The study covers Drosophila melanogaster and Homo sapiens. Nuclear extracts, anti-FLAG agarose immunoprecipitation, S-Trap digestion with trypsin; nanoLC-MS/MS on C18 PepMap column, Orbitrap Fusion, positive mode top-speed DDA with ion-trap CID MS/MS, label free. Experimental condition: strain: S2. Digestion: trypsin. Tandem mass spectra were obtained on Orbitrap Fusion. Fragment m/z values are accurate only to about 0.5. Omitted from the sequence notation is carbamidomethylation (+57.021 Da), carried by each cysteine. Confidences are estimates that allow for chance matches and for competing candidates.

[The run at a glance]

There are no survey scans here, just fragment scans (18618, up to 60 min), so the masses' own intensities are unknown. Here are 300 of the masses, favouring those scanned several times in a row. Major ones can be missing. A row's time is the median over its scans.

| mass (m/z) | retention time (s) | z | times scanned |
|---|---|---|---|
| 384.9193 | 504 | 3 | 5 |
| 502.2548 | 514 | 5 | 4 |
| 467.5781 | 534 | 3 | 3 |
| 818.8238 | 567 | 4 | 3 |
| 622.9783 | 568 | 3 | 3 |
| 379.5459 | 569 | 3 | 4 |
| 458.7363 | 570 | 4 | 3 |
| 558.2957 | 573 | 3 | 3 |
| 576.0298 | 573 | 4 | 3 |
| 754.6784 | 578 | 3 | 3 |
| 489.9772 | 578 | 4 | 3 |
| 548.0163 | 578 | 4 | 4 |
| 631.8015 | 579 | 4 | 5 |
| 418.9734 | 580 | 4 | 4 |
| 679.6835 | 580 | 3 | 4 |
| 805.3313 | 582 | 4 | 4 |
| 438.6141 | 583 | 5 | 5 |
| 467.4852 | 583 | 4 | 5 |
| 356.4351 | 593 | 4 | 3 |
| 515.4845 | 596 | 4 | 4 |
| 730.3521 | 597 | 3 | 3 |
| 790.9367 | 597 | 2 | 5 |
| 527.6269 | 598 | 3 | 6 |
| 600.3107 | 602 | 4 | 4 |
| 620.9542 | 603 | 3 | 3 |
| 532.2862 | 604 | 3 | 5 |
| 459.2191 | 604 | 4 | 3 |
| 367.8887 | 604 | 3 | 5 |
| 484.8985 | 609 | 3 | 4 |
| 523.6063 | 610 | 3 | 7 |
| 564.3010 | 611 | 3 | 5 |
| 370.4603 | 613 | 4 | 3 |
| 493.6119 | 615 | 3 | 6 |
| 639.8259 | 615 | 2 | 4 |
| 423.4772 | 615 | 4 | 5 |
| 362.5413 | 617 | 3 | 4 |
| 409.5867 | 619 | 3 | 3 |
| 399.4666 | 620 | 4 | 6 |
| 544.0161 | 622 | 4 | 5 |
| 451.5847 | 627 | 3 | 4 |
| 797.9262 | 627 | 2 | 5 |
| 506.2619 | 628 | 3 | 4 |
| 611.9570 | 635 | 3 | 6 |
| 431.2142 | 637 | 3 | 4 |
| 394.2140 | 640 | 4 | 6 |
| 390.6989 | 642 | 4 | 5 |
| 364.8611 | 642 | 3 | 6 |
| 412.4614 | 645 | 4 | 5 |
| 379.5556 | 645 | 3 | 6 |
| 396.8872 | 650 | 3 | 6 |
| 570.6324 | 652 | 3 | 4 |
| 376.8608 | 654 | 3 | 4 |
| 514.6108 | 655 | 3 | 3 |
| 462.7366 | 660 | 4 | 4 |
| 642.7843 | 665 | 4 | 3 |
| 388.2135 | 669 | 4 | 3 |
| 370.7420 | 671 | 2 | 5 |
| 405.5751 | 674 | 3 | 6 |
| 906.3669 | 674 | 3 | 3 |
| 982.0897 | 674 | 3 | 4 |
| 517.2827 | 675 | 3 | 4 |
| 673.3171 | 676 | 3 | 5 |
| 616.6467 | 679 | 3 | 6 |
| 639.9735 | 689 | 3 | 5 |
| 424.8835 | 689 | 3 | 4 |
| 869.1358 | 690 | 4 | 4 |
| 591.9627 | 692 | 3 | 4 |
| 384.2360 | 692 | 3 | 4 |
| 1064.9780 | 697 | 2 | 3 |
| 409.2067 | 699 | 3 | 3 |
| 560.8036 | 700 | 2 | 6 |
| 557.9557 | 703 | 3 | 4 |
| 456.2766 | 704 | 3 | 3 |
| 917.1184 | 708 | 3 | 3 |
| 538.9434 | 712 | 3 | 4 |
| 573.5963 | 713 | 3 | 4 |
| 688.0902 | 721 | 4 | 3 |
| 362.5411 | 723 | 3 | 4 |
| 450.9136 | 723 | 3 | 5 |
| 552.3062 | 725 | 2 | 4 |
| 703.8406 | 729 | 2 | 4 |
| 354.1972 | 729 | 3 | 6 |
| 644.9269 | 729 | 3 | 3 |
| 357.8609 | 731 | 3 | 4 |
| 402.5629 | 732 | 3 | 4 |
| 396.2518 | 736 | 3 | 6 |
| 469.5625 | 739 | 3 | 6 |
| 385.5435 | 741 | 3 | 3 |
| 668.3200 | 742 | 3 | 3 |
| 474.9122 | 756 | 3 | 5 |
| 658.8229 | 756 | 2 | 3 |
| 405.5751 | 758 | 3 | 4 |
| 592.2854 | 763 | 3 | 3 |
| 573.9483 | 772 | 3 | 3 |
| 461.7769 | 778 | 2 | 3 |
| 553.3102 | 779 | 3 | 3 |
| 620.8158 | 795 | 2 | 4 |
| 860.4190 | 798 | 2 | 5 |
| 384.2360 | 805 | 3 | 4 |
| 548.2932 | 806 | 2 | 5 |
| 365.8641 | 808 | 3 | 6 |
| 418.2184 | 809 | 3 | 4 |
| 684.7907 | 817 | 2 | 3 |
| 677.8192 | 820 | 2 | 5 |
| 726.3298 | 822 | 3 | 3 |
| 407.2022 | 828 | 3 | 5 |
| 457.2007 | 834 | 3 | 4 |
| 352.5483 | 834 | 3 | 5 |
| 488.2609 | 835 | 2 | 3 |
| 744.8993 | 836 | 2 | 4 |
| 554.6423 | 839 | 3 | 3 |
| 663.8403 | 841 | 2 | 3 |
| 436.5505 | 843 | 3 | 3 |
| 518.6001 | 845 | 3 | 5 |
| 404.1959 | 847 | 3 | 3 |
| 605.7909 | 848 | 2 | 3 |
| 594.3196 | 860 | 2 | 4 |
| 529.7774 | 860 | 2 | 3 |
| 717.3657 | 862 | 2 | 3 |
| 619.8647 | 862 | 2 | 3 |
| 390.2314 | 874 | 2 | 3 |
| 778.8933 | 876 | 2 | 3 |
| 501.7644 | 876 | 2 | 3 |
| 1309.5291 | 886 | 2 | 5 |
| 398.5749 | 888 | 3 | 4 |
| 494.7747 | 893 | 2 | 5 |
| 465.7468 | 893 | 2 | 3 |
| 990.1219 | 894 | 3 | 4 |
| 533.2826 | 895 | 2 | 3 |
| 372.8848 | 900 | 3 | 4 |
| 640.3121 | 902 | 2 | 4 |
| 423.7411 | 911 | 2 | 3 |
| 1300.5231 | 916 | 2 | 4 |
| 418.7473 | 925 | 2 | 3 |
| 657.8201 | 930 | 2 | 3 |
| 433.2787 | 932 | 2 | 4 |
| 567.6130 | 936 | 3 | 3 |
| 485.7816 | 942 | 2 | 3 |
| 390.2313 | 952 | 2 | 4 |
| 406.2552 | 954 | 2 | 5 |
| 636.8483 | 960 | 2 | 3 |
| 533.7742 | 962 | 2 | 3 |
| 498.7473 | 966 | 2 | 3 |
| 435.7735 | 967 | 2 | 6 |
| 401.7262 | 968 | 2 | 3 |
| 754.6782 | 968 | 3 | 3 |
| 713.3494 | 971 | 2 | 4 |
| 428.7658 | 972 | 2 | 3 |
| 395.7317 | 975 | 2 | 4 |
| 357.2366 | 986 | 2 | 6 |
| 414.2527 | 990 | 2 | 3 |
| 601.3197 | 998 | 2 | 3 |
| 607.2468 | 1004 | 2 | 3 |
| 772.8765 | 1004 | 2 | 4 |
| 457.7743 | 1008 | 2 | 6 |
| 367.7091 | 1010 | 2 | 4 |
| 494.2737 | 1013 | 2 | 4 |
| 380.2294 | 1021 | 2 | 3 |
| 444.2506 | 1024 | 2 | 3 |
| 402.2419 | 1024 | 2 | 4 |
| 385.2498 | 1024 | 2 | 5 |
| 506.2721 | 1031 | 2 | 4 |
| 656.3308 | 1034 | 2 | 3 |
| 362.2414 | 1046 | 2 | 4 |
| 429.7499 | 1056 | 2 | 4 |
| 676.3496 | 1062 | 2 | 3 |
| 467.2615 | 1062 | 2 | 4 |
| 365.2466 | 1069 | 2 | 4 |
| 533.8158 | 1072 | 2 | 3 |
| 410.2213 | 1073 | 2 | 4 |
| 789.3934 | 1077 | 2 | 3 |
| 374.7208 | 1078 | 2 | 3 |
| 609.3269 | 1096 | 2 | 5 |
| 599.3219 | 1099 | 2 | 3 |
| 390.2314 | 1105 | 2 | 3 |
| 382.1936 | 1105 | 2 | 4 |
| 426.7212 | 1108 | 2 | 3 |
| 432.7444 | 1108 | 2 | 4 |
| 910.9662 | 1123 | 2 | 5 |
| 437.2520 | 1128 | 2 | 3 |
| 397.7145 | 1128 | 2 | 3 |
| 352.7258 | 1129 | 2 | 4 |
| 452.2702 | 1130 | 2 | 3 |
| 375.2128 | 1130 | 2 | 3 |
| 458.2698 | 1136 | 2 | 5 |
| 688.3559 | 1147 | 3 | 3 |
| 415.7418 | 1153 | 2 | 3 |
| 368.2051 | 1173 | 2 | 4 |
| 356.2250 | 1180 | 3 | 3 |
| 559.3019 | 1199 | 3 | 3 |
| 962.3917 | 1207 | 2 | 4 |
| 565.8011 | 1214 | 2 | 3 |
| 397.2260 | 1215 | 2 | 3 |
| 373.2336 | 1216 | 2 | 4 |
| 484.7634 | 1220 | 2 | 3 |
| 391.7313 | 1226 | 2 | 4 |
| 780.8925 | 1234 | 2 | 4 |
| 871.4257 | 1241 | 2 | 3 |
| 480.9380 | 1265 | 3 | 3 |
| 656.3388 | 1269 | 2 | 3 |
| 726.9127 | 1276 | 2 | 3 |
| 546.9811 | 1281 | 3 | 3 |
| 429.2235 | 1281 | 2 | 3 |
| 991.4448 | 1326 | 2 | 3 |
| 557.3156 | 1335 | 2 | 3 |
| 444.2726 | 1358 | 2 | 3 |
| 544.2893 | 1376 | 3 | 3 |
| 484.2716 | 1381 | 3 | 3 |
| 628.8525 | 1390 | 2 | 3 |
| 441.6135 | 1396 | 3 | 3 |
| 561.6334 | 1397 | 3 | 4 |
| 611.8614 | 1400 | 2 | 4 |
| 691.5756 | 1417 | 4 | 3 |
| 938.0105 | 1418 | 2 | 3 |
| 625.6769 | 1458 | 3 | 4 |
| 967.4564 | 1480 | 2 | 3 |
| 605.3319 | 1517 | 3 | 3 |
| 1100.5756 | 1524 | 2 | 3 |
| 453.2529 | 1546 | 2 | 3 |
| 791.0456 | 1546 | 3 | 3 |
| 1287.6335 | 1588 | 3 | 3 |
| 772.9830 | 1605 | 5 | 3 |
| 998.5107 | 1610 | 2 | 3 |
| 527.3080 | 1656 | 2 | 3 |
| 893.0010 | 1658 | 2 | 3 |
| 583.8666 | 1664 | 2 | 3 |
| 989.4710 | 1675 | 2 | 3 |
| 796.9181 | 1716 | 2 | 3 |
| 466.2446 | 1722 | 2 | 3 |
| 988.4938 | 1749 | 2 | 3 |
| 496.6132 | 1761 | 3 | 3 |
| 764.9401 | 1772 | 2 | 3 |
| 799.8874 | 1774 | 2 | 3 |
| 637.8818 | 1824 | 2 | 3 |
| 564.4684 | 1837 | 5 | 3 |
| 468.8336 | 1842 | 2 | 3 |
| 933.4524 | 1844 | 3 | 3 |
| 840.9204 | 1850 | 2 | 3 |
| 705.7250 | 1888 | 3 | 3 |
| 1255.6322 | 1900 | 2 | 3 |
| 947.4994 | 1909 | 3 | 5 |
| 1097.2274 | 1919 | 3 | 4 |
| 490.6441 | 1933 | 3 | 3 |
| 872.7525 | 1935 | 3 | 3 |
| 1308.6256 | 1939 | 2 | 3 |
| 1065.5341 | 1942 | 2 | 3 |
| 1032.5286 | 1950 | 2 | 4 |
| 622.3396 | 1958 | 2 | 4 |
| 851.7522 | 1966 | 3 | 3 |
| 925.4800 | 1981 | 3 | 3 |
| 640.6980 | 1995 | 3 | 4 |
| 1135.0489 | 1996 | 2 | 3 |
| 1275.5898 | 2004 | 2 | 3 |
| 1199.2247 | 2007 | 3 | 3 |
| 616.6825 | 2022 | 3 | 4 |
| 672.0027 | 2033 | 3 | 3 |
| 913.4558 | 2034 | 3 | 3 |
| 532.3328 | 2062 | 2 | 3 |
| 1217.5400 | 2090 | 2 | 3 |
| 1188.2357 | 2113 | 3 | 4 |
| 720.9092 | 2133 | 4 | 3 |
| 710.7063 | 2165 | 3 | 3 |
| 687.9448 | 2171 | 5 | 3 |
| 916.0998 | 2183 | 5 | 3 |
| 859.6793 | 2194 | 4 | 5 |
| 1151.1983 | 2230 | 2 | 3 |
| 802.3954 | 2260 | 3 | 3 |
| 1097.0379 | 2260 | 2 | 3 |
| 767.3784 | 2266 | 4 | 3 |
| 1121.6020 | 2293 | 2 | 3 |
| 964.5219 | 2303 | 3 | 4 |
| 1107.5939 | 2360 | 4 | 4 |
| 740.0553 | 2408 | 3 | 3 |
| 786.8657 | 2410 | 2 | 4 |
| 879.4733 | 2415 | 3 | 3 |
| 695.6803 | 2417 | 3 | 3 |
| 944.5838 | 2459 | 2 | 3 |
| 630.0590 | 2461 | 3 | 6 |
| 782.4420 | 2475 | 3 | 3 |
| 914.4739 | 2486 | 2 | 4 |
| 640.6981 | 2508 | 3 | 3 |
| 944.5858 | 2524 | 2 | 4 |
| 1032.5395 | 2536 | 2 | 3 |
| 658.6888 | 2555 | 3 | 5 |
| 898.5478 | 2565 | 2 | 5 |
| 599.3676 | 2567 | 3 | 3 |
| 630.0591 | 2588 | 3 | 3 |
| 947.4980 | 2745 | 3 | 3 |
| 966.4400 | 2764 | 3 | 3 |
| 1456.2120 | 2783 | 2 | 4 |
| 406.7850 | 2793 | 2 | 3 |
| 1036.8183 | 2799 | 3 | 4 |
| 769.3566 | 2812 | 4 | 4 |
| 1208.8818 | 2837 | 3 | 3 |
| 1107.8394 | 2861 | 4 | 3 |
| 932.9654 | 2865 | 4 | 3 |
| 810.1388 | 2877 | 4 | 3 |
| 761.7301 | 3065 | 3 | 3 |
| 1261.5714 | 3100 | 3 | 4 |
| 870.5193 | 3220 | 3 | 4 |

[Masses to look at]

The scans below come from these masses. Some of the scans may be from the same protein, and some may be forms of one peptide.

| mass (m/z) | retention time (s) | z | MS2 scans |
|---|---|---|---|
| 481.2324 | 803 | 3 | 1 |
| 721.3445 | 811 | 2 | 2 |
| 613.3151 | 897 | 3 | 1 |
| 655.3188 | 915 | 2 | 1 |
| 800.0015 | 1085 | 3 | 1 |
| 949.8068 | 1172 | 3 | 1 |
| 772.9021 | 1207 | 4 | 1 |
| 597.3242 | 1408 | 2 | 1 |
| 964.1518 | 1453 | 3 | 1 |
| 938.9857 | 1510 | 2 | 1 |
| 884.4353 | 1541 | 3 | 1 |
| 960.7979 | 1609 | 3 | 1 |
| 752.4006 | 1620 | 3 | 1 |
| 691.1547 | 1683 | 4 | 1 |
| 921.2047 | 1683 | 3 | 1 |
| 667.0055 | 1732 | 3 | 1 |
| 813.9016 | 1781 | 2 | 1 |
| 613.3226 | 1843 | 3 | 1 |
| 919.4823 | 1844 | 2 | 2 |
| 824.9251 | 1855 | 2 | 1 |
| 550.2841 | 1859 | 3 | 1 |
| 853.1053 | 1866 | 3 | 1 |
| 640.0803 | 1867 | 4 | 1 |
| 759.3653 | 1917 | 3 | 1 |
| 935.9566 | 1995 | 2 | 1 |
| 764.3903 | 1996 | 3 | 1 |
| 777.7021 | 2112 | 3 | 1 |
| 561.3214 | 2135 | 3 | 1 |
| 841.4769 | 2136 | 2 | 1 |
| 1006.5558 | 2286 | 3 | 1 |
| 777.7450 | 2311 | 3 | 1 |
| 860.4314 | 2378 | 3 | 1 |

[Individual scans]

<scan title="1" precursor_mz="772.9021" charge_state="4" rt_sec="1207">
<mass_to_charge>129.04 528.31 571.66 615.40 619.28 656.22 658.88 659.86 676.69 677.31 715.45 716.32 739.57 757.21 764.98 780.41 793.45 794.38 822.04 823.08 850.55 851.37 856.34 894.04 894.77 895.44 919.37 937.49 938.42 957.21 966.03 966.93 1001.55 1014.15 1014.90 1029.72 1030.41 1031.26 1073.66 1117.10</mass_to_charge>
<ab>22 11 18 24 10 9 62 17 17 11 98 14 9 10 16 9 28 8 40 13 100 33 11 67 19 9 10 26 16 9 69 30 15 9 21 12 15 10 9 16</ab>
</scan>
Fragment ions: 528.31 is y10²⁺; 615.40 is y12²⁺; 658.88 is y13²⁺; 764.98 is y15²⁺; 793.45 is y16²⁺; 822.04 is y17²⁺; 850.55 is y18²⁺; 894.04 is y19²⁺; 937.49 is y20²⁺; 966.03 is y21²⁺; 1001.55 is y22²⁺; 1073.66 is y24²⁺; 1117.10 is y25²⁺; 656.22 is b6; 757.21 is b7; 856.34 is b8; 957.21 is y21-H2O²⁺; 1030.41 is b10 or y23²⁺
Candidate peptides:
1. LKLDGETVSSGAGSSGGGVLSSSGSAPTTLRPR (0.98)

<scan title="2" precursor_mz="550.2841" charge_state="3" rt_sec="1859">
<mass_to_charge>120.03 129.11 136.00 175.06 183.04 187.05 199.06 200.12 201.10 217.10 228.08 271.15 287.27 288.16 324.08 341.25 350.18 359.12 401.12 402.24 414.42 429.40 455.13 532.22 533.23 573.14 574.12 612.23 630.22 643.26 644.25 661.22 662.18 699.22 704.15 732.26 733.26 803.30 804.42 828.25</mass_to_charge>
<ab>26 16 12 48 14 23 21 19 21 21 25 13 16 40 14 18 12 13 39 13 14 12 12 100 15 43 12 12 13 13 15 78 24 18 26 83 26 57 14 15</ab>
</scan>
Fragment ions: 175.06 is y1; 288.16 is y2; 401.12 is y3; 201.10 is y3²⁺; 532.22 is y4; 661.22 is y5; 732.26 is y6; 803.30 is y7; 228.08 is b2; 341.25 is b3; 630.22 is b6; 359.12 is b7²⁺; 643.26 is y5-H2O; 644.25 is y5-NH3; 324.08 is b3-NH3; 455.13 is b4-NH3; 612.23 is b6-H2O; 699.22 is b7-H2O; 350.18 is b7-H2O²⁺; 828.25 is b8-H2O; 533.23 is y4 isotope; 662.18 is y5 isotope; 733.26 is y6 isotope; 804.42 is y7 isotope
Candidate peptides:
1. QVLMSASEAAEMILR (0.99)

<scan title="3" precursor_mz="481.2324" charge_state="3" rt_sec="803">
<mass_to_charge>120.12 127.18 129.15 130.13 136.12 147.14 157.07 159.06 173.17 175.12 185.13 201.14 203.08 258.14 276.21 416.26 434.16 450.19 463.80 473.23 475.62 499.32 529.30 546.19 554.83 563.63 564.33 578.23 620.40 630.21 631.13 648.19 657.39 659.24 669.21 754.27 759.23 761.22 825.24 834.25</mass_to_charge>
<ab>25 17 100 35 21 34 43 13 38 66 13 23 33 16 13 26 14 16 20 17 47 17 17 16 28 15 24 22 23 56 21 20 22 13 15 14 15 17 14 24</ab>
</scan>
Fragment ions: 147.14 is y1; 276.21 is y2; 754.27 is y6; 499.32 is y8²⁺; 563.63 is y9²⁺; 620.40 is y10²⁺; 203.08 is b2; 825.24 is b7; 648.19 is b11²⁺; 129.15 is y1-H2O; 258.14 is y2-H2O; 185.13 is b2-H2O; 175.12 is a2; 475.62 is prec-H2O³⁺
Candidate peptides:
1. SDIENEHIEVEK (0.99)

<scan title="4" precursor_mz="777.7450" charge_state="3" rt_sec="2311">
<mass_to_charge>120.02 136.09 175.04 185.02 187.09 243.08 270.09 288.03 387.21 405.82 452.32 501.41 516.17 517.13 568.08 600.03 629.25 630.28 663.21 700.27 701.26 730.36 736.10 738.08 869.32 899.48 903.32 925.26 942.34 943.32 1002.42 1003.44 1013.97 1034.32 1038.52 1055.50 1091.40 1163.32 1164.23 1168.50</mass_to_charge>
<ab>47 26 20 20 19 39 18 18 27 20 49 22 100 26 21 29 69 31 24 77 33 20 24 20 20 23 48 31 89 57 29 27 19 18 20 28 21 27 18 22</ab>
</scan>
Fragment ions: 175.04 is y1; 387.21 is y3; 516.17 is y4; 629.25 is y5; 700.27 is y6; 942.34 is y8; 1055.50 is y9; 1168.50 is y10; 1034.32 is b10; 1163.32 is b11; 1038.52 is y9-NH3; 869.32 is b9-H2O; 899.48 is b17-H2O²⁺; 270.09 is y2-H2O or b3-H2O; 288.03 is y2 or b3; 120.02 is Imm-F; 517.13 is y4 isotope; 630.28 is y5 isotope; 701.26 is y6 isotope; 943.32 is y8 isotope; 1164.23 is b11 isotope
Candidate peptides:
1. LSSPSAQESFELLNQAIEVLR (0.99)

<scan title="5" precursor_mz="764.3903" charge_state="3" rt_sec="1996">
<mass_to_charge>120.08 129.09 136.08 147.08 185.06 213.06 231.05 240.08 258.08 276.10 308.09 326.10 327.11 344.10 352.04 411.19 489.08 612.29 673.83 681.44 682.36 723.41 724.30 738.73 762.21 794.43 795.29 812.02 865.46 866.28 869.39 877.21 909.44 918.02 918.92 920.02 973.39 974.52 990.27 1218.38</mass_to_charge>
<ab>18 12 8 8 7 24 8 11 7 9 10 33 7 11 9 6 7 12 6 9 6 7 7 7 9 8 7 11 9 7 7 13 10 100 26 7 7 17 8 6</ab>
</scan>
Fragment ions: 147.08 is y1; 276.10 is y2; 762.21 is y6; 877.21 is y7; 990.27 is y8; 1218.38 is y10; 673.83 is y11²⁺; 812.02 is y13²⁺; 869.39 is y14²⁺; 918.02 is y15²⁺; 612.29 is y15³⁺; 974.52 is y16²⁺; 231.05 is b2; 344.10 is b3; 129.09 is y1-H2O; 258.08 is y2-H2O; 973.39 is y8-NH3; 213.06 is b2-H2O; 326.10 is b3-H2O; 909.44 is y15-NH3²⁺ or y15-H2O²⁺; 136.08 is Imm-Y
Candidate peptides:
1. ETIIPDLYKDLLDEEDIEK (0.99)

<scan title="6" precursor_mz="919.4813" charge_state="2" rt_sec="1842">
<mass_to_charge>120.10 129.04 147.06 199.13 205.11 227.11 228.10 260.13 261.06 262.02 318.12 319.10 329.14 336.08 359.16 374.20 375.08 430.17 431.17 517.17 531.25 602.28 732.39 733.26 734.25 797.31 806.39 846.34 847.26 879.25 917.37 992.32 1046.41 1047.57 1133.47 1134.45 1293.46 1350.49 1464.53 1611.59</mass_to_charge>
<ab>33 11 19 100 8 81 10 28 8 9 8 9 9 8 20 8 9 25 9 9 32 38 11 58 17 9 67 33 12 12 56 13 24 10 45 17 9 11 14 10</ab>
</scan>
Fragment ions: 147.06 is y1; 260.13 is y2; 359.16 is y3; 430.17 is y4; 531.25 is y5; 602.28 is y6; 733.26 is y7; 846.34 is y8; 917.37 is y9; 1046.41 is y10; 1133.47 is y11; 1293.46 is y12; 1350.49 is y13; 1464.53 is y15; 1611.59 is y16; 806.39 is y16²⁺; 227.11 is b2; 374.20 is b3; 431.17 is b4; 992.32 is b10; 129.04 is y1-H2O; 797.31 is y16-H2O²⁺; 199.13 is a2; 517.17 is a6; 120.10 is Imm-F; 734.25 is y7 isotope; 847.26 is y8 isotope; 1047.57 is y10 isotope; 1134.45 is y11 isotope
Candidate peptides:
1. IIFGGGCSEALMATAVLK (0.99)

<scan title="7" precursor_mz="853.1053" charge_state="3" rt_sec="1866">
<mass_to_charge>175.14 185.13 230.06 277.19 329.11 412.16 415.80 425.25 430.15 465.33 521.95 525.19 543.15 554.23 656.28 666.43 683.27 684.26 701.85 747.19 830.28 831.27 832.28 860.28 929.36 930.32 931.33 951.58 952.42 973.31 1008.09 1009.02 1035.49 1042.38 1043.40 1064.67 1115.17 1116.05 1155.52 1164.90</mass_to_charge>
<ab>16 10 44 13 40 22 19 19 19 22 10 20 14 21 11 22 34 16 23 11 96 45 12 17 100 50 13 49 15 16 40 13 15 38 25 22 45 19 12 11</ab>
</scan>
Fragment ions: 175.14 is y1; 425.25 is y3; 554.23 is y4; 683.27 is y5; 830.28 is y6; 415.80 is y6²⁺; 929.36 is y7; 465.33 is y7²⁺; 1042.38 is y8; 521.95 is y8²⁺; 1155.52 is y9; 951.58 is y16²⁺; 1008.09 is y17²⁺; 1064.67 is y18²⁺; 1115.17 is y19²⁺; 1164.90 is y20²⁺; 230.06 is b2; 329.11 is b3; 430.15 is b4; 543.15 is b5; 656.28 is b6; 666.43 is b12²⁺; 701.85 is b13²⁺; 412.16 is b4-H2O; 525.19 is b5-H2O; 684.26 is y5 isotope; 831.27 is y6 isotope; 930.32 is y7 isotope; 1043.40 is y8 isotope
Candidate peptides:
1. NDVTLLGMDKEDALIVFEEHIR (0.99)

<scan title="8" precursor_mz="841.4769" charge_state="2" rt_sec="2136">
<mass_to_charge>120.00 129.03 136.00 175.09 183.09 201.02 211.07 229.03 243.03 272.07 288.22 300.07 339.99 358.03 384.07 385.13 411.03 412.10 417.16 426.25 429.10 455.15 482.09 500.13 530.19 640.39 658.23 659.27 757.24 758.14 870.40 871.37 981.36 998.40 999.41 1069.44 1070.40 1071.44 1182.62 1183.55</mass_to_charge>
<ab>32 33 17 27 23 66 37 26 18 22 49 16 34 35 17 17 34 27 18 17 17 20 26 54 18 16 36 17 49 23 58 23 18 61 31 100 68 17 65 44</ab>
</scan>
Fragment ions: 175.09 is y1; 288.22 is y2; 417.16 is y3; 530.19 is y4; 658.23 is y5; 757.24 is y6; 870.40 is y7; 998.40 is y8; 1069.44 is y9; 1182.62 is y10; 229.03 is b2; 358.03 is b3; 429.10 is b4; 500.13 is b5; 981.36 is y8-NH3; 211.07 is b2-H2O; 339.99 is b3-H2O; 411.03 is b4-H2O; 482.09 is b5-H2O; 201.02 is a2; 659.27 is y5 isotope; 758.14 is y6 isotope; 871.37 is y7 isotope; 999.41 is y8 isotope; 1070.40 is y9 isotope; 1183.55 is y10 isotope
Candidate peptides:
1. EVEAALAQLVQLELR (0.99)

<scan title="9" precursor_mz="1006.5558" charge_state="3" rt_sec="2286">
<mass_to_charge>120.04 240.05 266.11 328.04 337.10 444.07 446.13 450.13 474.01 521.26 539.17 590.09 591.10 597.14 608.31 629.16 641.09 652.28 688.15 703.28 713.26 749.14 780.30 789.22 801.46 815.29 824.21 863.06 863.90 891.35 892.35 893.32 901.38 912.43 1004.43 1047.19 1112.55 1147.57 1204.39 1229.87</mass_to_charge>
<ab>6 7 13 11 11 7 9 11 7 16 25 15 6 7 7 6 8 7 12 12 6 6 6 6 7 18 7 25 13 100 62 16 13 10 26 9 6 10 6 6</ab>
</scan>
Fragment ions: 539.17 is y5; 652.28 is y6; 891.35 is y9; 446.13 is y9²⁺; 1004.43 is y10; 1204.39 is y12; 912.43 is y19²⁺; 444.07 is b5; 1047.19 is b12; 815.29 is b18²⁺; 1112.55 is b24²⁺; 521.26 is y5-H2O; 901.38 is b10-H2O; 863.06 is y18²⁺ or b19-H2O²⁺; 892.35 is y9 isotope
Candidate peptides:
1. AVAAMTSSSLAGM(ox)VPPAALASILPAALPVAPR (0.85)

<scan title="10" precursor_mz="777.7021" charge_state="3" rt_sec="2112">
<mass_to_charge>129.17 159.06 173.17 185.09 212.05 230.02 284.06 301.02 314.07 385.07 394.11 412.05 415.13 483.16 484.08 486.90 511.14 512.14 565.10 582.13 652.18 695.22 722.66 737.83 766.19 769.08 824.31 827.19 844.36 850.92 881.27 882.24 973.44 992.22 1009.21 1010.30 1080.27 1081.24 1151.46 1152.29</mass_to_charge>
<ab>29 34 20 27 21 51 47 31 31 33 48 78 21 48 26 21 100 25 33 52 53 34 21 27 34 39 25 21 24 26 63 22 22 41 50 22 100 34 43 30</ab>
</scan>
Fragment ions: 565.10 is y5; 652.18 is y6; 766.19 is y7; 881.27 is y8; 1009.21 is y9; 1080.27 is y10; 1151.46 is y11; 284.06 is b3; 412.05 is b4; 511.14 is b5; 582.13 is b6; 695.22 is b7; 824.31 is b8; 512.14 is b5 isotope; 882.24 is y8 isotope; 1010.30 is y9 isotope; 1081.24 is y10 isotope; 1152.29 is y11 isotope
Candidate peptides:
1. (pyro)-QATQVALEALTAAAQDNSSSDEK (0.99)

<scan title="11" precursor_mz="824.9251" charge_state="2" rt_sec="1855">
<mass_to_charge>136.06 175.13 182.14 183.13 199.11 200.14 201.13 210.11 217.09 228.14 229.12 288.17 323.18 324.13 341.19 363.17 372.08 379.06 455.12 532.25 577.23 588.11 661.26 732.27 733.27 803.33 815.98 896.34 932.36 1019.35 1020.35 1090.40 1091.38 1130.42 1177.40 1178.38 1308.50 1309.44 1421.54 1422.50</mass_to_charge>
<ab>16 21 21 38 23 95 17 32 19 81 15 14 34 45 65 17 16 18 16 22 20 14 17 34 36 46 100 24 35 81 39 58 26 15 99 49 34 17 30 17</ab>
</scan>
Same neutral mass as scan 2, in a different charge state and at about the same time. Recurring here: that scan's b2, b3, y1, y2, y4, y5, y6 and y7.
Fragment ions: 175.13 is y1; 288.17 is y2; 532.25 is y4; 661.26 is y5; 732.27 is y6; 803.33 is y7; 932.36 is y8; 1019.35 is y9; 1090.40 is y10; 1177.40 is y11; 1308.50 is y12; 1421.54 is y13; 228.14 is b2; 341.19 is b3; 323.18 is b3-H2O; 324.13 is b3-NH3; 455.12 is b4-NH3; 200.14 is a2; 815.98 is prec-H2O²⁺; 1020.35 is y9 isotope; 1091.38 is y10 isotope; 1178.38 is y11 isotope; 1309.44 is y12 isotope; 1422.50 is y13 isotope
Candidate peptides:
1. QVLMSASEAAEMILR (0.99)

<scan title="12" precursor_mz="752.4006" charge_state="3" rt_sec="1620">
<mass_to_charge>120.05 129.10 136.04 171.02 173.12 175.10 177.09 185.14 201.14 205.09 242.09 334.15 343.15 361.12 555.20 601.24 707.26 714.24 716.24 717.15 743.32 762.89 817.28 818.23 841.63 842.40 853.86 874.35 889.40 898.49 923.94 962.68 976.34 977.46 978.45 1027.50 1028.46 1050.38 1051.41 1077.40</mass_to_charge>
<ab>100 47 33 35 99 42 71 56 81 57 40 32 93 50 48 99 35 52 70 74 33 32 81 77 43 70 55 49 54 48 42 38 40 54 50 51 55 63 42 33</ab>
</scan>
Fragment ions: 343.15 is y3; 1050.38 is y9; 762.89 is y13²⁺; 842.40 is y15²⁺; 898.49 is y16²⁺; 1028.46 is y19²⁺; 201.14 is b2; 977.46 is b10; 129.10 is y1-H2O; 173.12 is a2; 120.05 is Imm-F; 1051.41 is y9 isotope
Candidate peptides:
1. VTSTAISAFVNNPLMQHTPVK (0.90)

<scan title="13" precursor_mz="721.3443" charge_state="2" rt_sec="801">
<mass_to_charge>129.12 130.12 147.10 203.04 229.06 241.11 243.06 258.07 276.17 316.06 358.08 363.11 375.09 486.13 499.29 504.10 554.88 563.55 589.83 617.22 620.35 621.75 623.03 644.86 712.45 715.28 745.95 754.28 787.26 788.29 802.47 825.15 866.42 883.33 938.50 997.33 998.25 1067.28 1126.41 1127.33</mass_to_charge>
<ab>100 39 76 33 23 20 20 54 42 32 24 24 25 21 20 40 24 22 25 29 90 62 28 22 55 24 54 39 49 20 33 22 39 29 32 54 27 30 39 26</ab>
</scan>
Same neutral mass as scan 3, at another charge and at about the same time. Shared peaks include scan 3's b2, b7, y1, y2, y6, y8²⁺, y9²⁺ and y10²⁺.
Fragment ions: 147.10 is y1; 276.17 is y2; 375.09 is y3; 504.10 is y4; 617.22 is y5; 754.28 is y6; 883.33 is y7; 997.33 is y8; 499.29 is y8²⁺; 1126.41 is y9; 563.55 is y9²⁺; 620.35 is y10²⁺; 203.04 is b2; 316.06 is b3; 825.15 is b7; 1067.28 is b9; 258.07 is y2-H2O; 358.08 is y3-NH3; 486.13 is y4-H2O; 554.88 is y9-H2O²⁺; 712.45 is prec-H2O²⁺; 998.25 is y8 isotope; 1127.33 is y9 isotope
Candidate peptides:
1. SDIENEHIEVEK (0.99)

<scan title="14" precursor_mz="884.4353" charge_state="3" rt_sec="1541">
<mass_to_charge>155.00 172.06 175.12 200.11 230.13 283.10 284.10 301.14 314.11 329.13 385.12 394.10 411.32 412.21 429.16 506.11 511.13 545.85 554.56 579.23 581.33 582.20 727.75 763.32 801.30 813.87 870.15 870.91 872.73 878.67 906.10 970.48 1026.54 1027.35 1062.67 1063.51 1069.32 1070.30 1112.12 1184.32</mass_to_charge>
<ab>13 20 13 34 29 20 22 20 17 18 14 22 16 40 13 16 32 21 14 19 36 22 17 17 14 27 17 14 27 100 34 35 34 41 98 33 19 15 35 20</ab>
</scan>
Fragment ions: 175.12 is y1; 579.23 is y4; 1069.32 is y9; 1184.32 is y10; 727.75 is y13²⁺; 813.87 is y15²⁺; 870.15 is y16²⁺; 906.10 is y17²⁺; 970.48 is y18²⁺; 1027.35 is y19²⁺; 1062.67 is y20²⁺; 1112.12 is y21²⁺; 200.11 is b2; 301.14 is b3; 429.16 is b4; 283.10 is b3-H2O; 284.10 is b3-NH3; 511.13 is b5-NH3; 581.33 is b6-H2O; 172.06 is a2; 763.32 is y14²⁺ or y6-H2O; 878.67 is prec-H2O³⁺; 1070.30 is y9 isotope
Candidate peptides:
1. QATQVALEALTAAAQDNSSSDEKFR (0.99)

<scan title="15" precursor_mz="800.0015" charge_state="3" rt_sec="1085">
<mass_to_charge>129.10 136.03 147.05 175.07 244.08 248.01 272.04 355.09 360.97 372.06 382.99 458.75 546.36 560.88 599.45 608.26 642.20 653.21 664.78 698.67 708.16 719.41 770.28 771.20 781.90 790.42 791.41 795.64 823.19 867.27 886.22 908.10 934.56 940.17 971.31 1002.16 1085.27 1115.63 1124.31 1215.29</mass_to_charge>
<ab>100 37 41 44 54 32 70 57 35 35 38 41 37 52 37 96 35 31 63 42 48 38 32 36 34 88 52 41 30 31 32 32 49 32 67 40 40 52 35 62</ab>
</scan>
Fragment ions: 175.07 is y1; 708.16 is y5; 1002.16 is y7; 1115.63 is y8; 653.21 is b6; 823.19 is b8; 560.88 is b10²⁺; 642.20 is b11²⁺; 698.67 is b12²⁺; 136.03 is Imm-Y
Candidate peptides:
1. LGDHETAVHCYIMYCEDER (0.90)

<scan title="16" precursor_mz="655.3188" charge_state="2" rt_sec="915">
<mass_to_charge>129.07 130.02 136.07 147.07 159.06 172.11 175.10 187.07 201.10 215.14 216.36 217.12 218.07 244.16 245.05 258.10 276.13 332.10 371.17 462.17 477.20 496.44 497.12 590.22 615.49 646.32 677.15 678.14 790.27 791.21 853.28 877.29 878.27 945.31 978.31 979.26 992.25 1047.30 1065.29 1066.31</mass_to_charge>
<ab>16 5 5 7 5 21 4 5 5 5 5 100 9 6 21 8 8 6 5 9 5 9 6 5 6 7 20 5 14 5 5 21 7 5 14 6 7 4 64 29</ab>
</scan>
Fragment ions: 147.07 is y1; 276.13 is y2; 462.17 is y4; 590.22 is y5; 677.15 is y6; 790.27 is y7; 877.29 is y8; 978.31 is y9; 1065.29 is y10; 245.05 is b2; 332.10 is b3; 129.07 is y1-H2O; 258.10 is y2-H2O; 217.12 is a2; 646.32 is prec-H2O²⁺; 678.14 is y6 isotope; 791.21 is y7 isotope; 878.27 is y8 isotope; 979.26 is y9 isotope; 1066.31 is y10 isotope
Candidate peptides:
1. MISTSLSQADEK (0.99)

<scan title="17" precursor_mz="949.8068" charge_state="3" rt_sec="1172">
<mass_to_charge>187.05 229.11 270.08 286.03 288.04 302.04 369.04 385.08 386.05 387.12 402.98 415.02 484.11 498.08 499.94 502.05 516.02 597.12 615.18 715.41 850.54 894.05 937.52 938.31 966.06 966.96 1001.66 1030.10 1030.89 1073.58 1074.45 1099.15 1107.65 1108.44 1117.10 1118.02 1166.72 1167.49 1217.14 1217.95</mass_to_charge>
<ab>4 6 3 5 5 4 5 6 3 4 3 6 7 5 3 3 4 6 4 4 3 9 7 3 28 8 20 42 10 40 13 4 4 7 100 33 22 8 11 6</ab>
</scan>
Compared with scan 1, this peptide measures about 241.18 Da lighter. The peaks in common include scan 1's y18²⁺, y19²⁺, y20²⁺, y21²⁺, y22²⁺, y24²⁺ and y25²⁺. Shifted by that mass: that scan's b6 to 415.02 (b4 here), b7 to 516.02 (b5 here), b8 to 615.18 (b6 here).
Fragment ions: 499.94 is y9²⁺; 715.41 is y14²⁺; 850.54 is y18²⁺; 894.05 is y19²⁺; 937.52 is y20²⁺; 966.06 is y21²⁺; 1001.66 is y22²⁺; 1030.10 is y23²⁺; 1073.58 is y24²⁺; 1117.10 is y25²⁺; 1166.72 is y26²⁺; 1217.14 is y27²⁺; 229.11 is b2; 286.03 is b3; 415.02 is b4; 516.02 is b5; 615.18 is b6; 498.08 is b5-H2O; 597.12 is b6-H2O; 387.12 is a4
Candidate peptides:
1. LDGETVSSGAGSSGGGVLSSSGSAPTTLRPR (0.90)

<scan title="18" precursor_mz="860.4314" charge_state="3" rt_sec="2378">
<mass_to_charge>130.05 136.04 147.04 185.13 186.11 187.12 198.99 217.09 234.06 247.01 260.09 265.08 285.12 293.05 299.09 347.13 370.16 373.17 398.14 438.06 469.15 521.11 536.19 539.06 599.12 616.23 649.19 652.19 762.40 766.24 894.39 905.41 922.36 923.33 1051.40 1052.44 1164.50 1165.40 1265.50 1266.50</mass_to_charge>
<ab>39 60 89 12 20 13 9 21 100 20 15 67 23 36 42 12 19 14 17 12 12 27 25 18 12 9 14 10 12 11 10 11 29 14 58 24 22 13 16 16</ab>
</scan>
Fragment ions: 147.04 is y1; 234.06 is y2; 347.13 is y3; 185.13 is b2; 299.09 is b3; 398.14 is b4; 469.15 is b5; 616.23 is b6; 905.41 is b18²⁺; 130.05 is y1-NH3; 217.09 is y2-NH3; 599.12 is b6-NH3; 1164.50 is b22-H2O²⁺; 370.16 is a4; 136.04 is Imm-Y
Candidate peptides:
1. LANVAFSNVEASGVLSHIMYELSQ (0.90)

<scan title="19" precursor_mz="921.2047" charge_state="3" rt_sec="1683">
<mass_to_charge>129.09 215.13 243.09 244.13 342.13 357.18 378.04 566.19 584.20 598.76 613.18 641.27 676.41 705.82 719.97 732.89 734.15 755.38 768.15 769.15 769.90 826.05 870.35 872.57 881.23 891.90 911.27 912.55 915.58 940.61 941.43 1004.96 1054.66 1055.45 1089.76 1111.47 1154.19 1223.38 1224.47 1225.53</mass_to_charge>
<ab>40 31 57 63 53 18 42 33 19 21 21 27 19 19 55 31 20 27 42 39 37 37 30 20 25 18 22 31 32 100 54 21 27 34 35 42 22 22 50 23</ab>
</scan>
Fragment ions: 244.13 is y2; 357.18 is y3; 870.35 is y8; 941.43 is y9; 1054.66 is y10; 1111.47 is y11; 1224.47 is y12; 891.90 is y17²⁺; 940.61 is y18²⁺; 1004.96 is y19²⁺; 1089.76 is y21²⁺; 1154.19 is y22²⁺; 243.09 is b2; 342.13 is b3; 584.20 is b5; 641.27 is b6; 719.97 is b13²⁺; 826.05 is b15²⁺; 911.27 is b17²⁺; 129.09 is y1-H2O; 566.19 is b5-H2O; 215.13 is a2; 1225.53 is y12 isotope
Candidate peptides:
1. ELVIEGIKPPPQHVLGLAGLSQQLPK (0.99)

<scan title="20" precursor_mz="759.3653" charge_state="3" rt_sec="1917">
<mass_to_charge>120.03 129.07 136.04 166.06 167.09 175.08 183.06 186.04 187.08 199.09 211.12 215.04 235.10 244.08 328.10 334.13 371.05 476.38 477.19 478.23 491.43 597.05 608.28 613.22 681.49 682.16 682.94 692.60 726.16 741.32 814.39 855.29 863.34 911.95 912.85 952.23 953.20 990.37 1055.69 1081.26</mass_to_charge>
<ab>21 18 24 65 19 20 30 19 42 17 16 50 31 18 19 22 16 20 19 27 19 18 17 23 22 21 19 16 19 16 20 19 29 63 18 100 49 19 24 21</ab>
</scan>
Fragment ions: 175.08 is y1; 597.05 is y4; 726.16 is y5; 855.29 is y6; 952.23 is y7; 1081.26 is y8; 215.04 is b2; 328.10 is b3; 187.08 is a2; 120.03 is Imm-F; 953.20 is y7 isotope
Candidate peptides:
1. TLIQELVNANVEPEEFCDR (0.99)

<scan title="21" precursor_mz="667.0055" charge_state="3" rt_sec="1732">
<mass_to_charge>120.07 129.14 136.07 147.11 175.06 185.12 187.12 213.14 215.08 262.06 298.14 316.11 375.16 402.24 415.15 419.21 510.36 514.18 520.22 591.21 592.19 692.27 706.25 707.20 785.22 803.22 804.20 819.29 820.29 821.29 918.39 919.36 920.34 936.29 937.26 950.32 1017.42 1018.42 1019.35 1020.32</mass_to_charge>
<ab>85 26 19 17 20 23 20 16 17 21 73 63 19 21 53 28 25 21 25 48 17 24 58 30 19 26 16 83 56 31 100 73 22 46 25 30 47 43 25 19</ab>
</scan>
Fragment ions: 147.11 is y1; 262.06 is y2; 375.16 is y3; 692.27 is y6; 821.29 is y7; 936.29 is y8; 402.24 is b9²⁺; 950.32 is b10; 785.22 is b9-H2O or y14²⁺; 803.22 is b9 or y7-H2O; 120.07 is Imm-F; 937.26 is y8 isotope
Candidate peptides:
1. KSGGTLGDSFLDEGFLLDK (0.99)

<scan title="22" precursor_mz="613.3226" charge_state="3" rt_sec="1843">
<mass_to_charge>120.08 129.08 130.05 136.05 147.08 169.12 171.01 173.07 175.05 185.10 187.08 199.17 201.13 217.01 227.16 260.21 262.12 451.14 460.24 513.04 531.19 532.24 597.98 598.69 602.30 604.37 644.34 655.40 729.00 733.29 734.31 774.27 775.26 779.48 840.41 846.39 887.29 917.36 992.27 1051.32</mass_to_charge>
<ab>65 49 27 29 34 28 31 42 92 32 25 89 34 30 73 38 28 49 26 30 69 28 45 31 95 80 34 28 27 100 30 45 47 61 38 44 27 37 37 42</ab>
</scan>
The same neutral mass as scan 6, at another charge and at about the same time. The peaks in common include scan 6's b10, y1, y2, y5, y6, y7, y8 and y9.
Fragment ions: 147.08 is y1; 260.21 is y2; 531.19 is y5; 602.30 is y6; 733.29 is y7; 846.39 is y8; 917.36 is y9; 227.16 is b2; 992.27 is b10; 129.08 is y1-H2O; 513.04 is y5-H2O; 774.27 is b8-H2O; 199.17 is a2; 460.24 is a5; 120.08 is Imm-F; 532.24 is y5 isotope; 734.31 is y7 isotope
Candidate peptides:
1. IIFGGGCSEALMATAVLK (0.90)

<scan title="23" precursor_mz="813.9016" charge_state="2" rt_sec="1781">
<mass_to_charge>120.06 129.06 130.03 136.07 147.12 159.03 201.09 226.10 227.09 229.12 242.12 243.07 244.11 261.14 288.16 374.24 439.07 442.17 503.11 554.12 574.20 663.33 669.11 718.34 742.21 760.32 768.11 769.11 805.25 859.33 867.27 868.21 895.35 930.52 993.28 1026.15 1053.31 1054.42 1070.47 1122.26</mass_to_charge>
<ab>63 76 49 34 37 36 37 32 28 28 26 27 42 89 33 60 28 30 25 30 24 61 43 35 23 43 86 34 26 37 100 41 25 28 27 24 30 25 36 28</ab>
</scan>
Fragment ions: 147.12 is y1; 261.14 is y2; 374.24 is y3; 574.20 is y5; 760.32 is y6; 859.33 is y7; 663.33 is y11²⁺; 439.07 is b3; 554.12 is b4; 669.11 is b5; 768.11 is b6; 867.27 is b7; 1053.31 is b8; 129.06 is y1-H2O; 243.07 is y2-H2O; 742.21 is y6-H2O; 1122.26 is b9-H2O; 159.03 is Imm-W; 769.11 is b6 isotope; 868.21 is b7 isotope; 1054.42 is b8 isotope
Candidate peptides:
1. (ac)-MQHDDVVWSIINK (0.99)

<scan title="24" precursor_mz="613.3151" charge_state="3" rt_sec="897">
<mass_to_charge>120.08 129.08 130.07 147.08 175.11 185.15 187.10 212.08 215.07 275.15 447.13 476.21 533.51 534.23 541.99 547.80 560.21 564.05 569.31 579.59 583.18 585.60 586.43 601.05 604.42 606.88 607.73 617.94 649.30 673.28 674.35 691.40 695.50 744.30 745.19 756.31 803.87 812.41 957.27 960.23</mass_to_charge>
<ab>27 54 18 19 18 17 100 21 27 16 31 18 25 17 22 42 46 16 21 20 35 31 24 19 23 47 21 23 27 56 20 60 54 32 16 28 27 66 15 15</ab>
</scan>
Fragment ions: 175.11 is y1; 447.13 is y4; 560.21 is y5; 673.28 is y6; 744.30 is y7; 695.50 is y12²⁺; 812.41 is y14²⁺; 541.99 is y14³⁺; 579.59 is y15³⁺; 215.07 is b2; 957.27 is b8; 547.80 is b9²⁺; 583.18 is b10²⁺; 617.94 is y11-H2O²⁺; 187.10 is a2; 120.08 is Imm-F; 674.35 is y6 isotope; 745.19 is y7 isotope
Candidate peptides:
1. TLSFHQENHALLASNR (0.99)

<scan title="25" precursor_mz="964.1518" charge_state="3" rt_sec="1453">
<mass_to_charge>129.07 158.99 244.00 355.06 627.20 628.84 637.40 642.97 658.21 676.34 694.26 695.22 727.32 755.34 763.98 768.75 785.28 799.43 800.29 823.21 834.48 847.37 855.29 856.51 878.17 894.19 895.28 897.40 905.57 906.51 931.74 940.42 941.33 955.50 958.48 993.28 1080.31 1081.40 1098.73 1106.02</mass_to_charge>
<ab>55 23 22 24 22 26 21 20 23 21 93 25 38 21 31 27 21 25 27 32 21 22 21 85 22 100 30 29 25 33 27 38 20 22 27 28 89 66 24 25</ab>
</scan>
Fragment ions: 694.26 is y6; 823.21 is y7; 894.19 is y8; 993.28 is y9; 1080.31 is y10; 727.32 is b6; 855.29 is b7; 642.97 is b10²⁺; 763.98 is b12²⁺; 799.43 is b13²⁺; 856.51 is b14²⁺; 129.07 is y1-H2O; 847.37 is b14-H2O²⁺; 940.42 is b16-H2O²⁺; 755.34 is b12-NH3²⁺ or b12-H2O²⁺; 158.99 is Imm-W; 695.22 is y6 isotope; 895.28 is y8 isotope; 1081.40 is y10 isotope
Candidate peptides:
1. KLENEIKNEWLEANVSVAEPYESAK (0.99)

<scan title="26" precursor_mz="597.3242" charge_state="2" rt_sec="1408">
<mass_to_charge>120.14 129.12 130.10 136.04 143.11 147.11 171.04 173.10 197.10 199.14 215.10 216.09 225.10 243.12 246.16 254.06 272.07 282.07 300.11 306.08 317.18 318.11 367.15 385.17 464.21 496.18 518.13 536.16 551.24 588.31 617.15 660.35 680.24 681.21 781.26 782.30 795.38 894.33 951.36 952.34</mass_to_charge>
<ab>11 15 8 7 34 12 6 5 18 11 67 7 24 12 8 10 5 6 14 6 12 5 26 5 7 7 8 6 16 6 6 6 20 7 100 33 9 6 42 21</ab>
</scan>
Fragment ions: 147.11 is y1; 246.16 is y2; 317.18 is y3; 464.21 is y4; 551.24 is y5; 680.24 is y6; 781.26 is y7; 894.33 is y8; 951.36 is y9; 243.12 is b2; 300.11 is b3; 129.12 is y1-H2O; 225.10 is b2-H2O; 282.07 is b3-H2O; 496.18 is b5-H2O; 215.10 is a2; 272.07 is a3; 385.17 is a4; 588.31 is prec-H2O²⁺; 120.14 is Imm-F; 681.21 is y6 isotope; 782.30 is y7 isotope; 952.34 is y9 isotope
Candidate peptides:
1. ELGITESFAVK (0.99)

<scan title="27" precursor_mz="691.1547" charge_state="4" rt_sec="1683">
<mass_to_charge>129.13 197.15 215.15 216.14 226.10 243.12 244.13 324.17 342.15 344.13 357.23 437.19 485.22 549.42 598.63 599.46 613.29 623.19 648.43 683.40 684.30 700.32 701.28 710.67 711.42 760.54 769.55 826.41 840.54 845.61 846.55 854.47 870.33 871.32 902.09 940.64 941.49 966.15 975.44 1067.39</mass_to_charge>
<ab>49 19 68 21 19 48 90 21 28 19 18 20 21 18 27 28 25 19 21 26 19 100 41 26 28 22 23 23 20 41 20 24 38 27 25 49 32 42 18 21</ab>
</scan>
Same neutral mass as scan 19, at another charge and at about the same time. Recurring here: that scan's b2, b3, b15²⁺, y2, y3, y8, y9 and y18²⁺.
Fragment ions: 244.13 is y2; 357.23 is y3; 485.22 is y4; 613.29 is y5; 700.32 is y6; 870.33 is y8; 941.49 is y9; 940.64 is y18²⁺; 243.12 is b2; 342.15 is b3; 769.55 is b14²⁺; 826.41 is b15²⁺; 975.44 is b19²⁺; 129.13 is y1-H2O; 683.40 is y6-NH3; 324.17 is b3-H2O; 437.19 is b4-H2O; 760.54 is b14-H2O²⁺; 845.61 is b16-H2O²⁺; 902.09 is b17-H2O²⁺; 966.15 is b19-H2O²⁺; 215.15 is a2; 226.10 is y2-H2O or b2-NH3; 840.54 is y24³⁺ or b24³⁺; 854.47 is b16²⁺ or a8; 701.28 is y6 isotope; 871.32 is y8 isotope
Candidate peptides:
1. ELVIEGIKPPPQHVLGLAGLSQQLPK (0.99)

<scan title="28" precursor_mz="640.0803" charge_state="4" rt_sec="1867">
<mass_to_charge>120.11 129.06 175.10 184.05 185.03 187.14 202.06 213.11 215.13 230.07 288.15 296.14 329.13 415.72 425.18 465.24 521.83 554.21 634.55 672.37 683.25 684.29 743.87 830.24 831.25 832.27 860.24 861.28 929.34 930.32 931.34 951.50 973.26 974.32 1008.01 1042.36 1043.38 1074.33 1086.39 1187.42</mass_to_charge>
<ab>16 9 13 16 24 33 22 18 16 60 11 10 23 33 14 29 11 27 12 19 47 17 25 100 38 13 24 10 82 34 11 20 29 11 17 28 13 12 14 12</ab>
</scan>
The same neutral mass as scan 7, at another charge and at about the same time. Recurring here: that scan's y6, y6²⁺, y7, y7²⁺, y8, y8²⁺, y16²⁺ and y17²⁺.
Fragment ions: 175.10 is y1; 288.15 is y2; 425.18 is y3; 554.21 is y4; 683.25 is y5; 830.24 is y6; 415.72 is y6²⁺; 929.34 is y7; 465.24 is y7²⁺; 1042.36 is y8; 521.83 is y8²⁺; 951.50 is y16²⁺; 1008.01 is y17²⁺; 672.37 is y17³⁺; 743.87 is y19³⁺; 230.07 is b2; 329.13 is b3; 202.06 is a2; 213.11 is y3²⁺ or b2-NH3; 120.11 is Imm-F; 684.29 is y5 isotope; 831.25 is y6 isotope; 930.32 is y7 isotope; 1043.38 is y8 isotope
Candidate peptides:
1. NDVTLLGMDKEDALIVFEEHIR (0.99)

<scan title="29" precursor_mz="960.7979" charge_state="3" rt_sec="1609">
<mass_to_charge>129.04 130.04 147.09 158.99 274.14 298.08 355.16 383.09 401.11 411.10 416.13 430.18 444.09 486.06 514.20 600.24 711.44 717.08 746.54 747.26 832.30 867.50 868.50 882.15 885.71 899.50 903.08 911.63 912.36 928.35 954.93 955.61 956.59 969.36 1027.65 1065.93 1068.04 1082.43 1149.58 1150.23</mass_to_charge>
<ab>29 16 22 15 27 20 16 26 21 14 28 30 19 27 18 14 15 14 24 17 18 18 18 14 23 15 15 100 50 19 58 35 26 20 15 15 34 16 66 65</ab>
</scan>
Fragment ions: 147.09 is y1; 430.18 is y3; 832.30 is y6; 969.36 is y7; 1082.43 is y8; 747.26 is y12²⁺; 1068.04 is y18²⁺; 912.36 is b23³⁺; 129.04 is y1-H2O; 600.24 is b5-H2O; 158.99 is Imm-W
Candidate peptides:
1. QSSWEKPEALMTPAELLHNQCPWK (0.90)

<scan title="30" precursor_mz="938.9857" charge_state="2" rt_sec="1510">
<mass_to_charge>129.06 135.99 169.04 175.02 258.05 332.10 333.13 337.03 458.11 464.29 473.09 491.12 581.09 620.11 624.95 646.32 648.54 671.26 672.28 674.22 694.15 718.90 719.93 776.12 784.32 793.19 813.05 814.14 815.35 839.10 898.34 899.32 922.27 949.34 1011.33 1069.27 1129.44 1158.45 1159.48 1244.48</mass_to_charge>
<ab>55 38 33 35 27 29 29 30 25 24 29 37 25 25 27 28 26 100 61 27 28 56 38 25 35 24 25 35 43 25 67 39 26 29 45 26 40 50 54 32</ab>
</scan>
Fragment ions: 175.02 is y1; 671.26 is y6; 784.32 is y7; 898.34 is y8; 1011.33 is y9; 1158.45 is y10; 694.15 is y12²⁺; 815.35 is y14²⁺; 491.12 is b4; 620.11 is b5; 473.09 is b4-H2O; 899.32 is y8 isotope
Candidate peptides:
1. SCKDEVFLNLPSLQAR (0.99)

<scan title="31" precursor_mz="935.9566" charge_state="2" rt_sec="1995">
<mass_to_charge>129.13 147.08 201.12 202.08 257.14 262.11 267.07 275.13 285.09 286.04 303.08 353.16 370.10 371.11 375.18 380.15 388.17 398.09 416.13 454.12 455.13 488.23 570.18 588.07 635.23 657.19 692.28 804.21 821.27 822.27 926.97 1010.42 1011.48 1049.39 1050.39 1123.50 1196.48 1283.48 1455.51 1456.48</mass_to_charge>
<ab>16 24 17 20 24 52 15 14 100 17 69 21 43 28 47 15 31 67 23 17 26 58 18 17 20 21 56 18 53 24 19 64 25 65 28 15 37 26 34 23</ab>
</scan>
Compared with scan 21, this peptide measures about 128.10 Da lighter. Shared peaks include scan 21's y1, y2, y3, y6 and y7.
Fragment ions: 147.08 is y1; 262.11 is y2; 375.18 is y3; 488.23 is y4; 635.23 is y5; 692.28 is y6; 821.27 is y7; 1049.39 is y9; 1196.48 is y10; 1283.48 is y11; 1455.51 is y13; 202.08 is b3; 303.08 is b4; 416.13 is b5; 588.07 is b7; 1050.39 is b11; 285.09 is b4-H2O; 398.09 is b5-H2O; 455.13 is b6-H2O; 570.18 is b7-H2O; 657.19 is b8-H2O; 804.21 is b9-H2O; 275.13 is a4; 388.17 is a5; 926.97 is prec-H2O²⁺; 1456.48 is y13 isotope
Candidate peptides:
1. SGGTLGDSFLDEGFLLDK (0.99)

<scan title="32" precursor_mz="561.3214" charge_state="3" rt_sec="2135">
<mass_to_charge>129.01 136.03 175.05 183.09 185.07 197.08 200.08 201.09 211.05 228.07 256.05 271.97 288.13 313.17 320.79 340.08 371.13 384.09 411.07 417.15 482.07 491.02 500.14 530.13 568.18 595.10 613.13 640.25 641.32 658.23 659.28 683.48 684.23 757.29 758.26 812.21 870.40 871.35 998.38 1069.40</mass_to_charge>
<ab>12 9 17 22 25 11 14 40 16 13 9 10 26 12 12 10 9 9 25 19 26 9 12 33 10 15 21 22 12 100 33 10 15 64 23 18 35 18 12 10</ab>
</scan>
Same neutral mass as scan 8, at another charge and at about the same time. Shared peaks include that scan's y2, y3, y4, y5, y6, y7, y8 and y9.
Fragment ions: 175.05 is y1; 288.13 is y2; 417.15 is y3; 530.13 is y4; 658.23 is y5; 757.29 is y6; 870.40 is y7; 998.38 is y8; 1069.40 is y9; 500.14 is b5; 613.13 is b6; 684.23 is b7; 812.21 is b8; 640.25 is y5-H2O; 211.05 is b2-H2O; 340.08 is b3-H2O; 411.07 is b4-H2O; 482.07 is b5-H2O; 595.10 is b6-H2O; 201.09 is a2; 641.32 is y5-H2O isotope; 659.28 is y5 isotope; 758.26 is y6 isotope; 871.35 is y7 isotope
Candidate peptides:
1. EVEAALAQLVQLELR (0.99)

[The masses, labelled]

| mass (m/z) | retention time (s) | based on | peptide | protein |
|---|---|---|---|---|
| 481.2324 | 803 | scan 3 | SDIENEHIEVEK | Prp40 |
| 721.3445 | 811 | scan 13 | SDIENEHIEVEK | Prp40 |
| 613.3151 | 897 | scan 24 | TLSFHQENHALLASNR | Bap170 |
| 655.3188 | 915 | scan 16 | MISTSLSQADEK | Polr1G |
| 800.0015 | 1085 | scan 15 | LGDHETAVHCYIMYCEDER | cdc23-RA |
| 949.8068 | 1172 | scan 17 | LDGETVSSGAGSSGGGVLSSSGSAPTTLRPR | Taf4 |
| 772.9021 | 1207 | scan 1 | LKLDGETVSSGAGSSGGGVLSSSGSAPTTLRPR | Taf4 |
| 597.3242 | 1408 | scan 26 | ELGITESFAVK | CCT2 |
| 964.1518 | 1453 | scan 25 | KLENEIKNEWLEANVSVAEPYESAK | Prp40 |
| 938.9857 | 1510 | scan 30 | SCKDEVFLNLPSLQAR | Taf4 |
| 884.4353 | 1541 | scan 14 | QATQVALEALTAAAQDNSSSDEKFR | CCT2 |
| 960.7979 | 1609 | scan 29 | QSSWEKPEALMTPAELLHNQCPWK | Prp40 |
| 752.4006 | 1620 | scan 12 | VTSTAISAFVNNPLMQHTPVK | Bap170 |
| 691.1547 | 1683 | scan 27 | ELVIEGIKPPPQHVLGLAGLSQQLPK | Taf4 |
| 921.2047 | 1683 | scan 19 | ELVIEGIKPPPQHVLGLAGLSQQLPK | Taf4 |
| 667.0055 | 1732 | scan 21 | KSGGTLGDSFLDEGFLLDK | CCT2 |
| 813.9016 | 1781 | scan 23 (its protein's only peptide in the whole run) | (ac)-MQHDDVVWSIINK | Rbm13 (rests on one peptide) |
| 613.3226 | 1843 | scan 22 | IIFGGGCSEALMATAVLK | CCT2 |
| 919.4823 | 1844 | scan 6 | IIFGGGCSEALMATAVLK | CCT2 |
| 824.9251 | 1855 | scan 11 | QVLMSASEAAEMILR | CCT2 |
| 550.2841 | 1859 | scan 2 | QVLMSASEAAEMILR | CCT2 |
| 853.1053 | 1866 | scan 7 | NDVTLLGMDKEDALIVFEEHIR | Prp40 |
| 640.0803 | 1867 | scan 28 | NDVTLLGMDKEDALIVFEEHIR | Prp40 |
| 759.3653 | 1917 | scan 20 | TLIQELVNANVEPEEFCDR | Taf4 |
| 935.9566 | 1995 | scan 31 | SGGTLGDSFLDEGFLLDK | CCT2 |
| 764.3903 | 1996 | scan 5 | ETIIPDLYKDLLDEEDIEK | Polr1G |
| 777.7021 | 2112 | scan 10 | (pyro)-QATQVALEALTAAAQDNSSSDEK | CCT2 |
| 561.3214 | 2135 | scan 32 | EVEAALAQLVQLELR | AIMP1 |
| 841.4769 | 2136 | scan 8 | EVEAALAQLVQLELR | AIMP1 |
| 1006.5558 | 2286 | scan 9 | AVAAMTSSSLAGM(ox)VPPAALASILPAALPVAPR | Prp40 |
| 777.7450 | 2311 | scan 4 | LSSPSAQESFELLNQAIEVLR | mbo |
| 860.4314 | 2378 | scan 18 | LANVAFSNVEASGVLSHIMYELSQ | Bap170 |

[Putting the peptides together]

- Scans 1, 17, 19, 20, 27 and 30: 5 peptides of Transcription initiation factor TFIID subunit 4 (Taf4, P47825). These scans cover residues 321-339, 371-396, 706-721 and 858-890 of its 921 residues.
- Scans 2, 6, 10, 11, 14, 21, 22, 26 and 31: 7 peptides of T-complex protein 1 subunit beta (CCT2, Q9W392). These scans cover residues 132-156, 204-222, 406-423, 490-500 and 502-516 of its 535 residues.
- Scans 3, 7, 9, 13, 25, 28 and 29: 5 peptides of LD24714p (Prp40, Q9VQK5). These scans cover residues 75-98, 143-174, 401-422, 581-605 and 664-675 of its 806 residues.
- Scans 5 and 16: 2 peptides of GM15303p (Polr1G, Q9V493). These scans cover residues 168-179 and 229-247 of its 279 residues.
- Scans 12, 18 and 24: 3 peptides of Brahma associated protein 170kD (Bap170, A1Z6M0). These scans cover residues 390-405, 861-881 and 1665-1688 of its 1688 residues.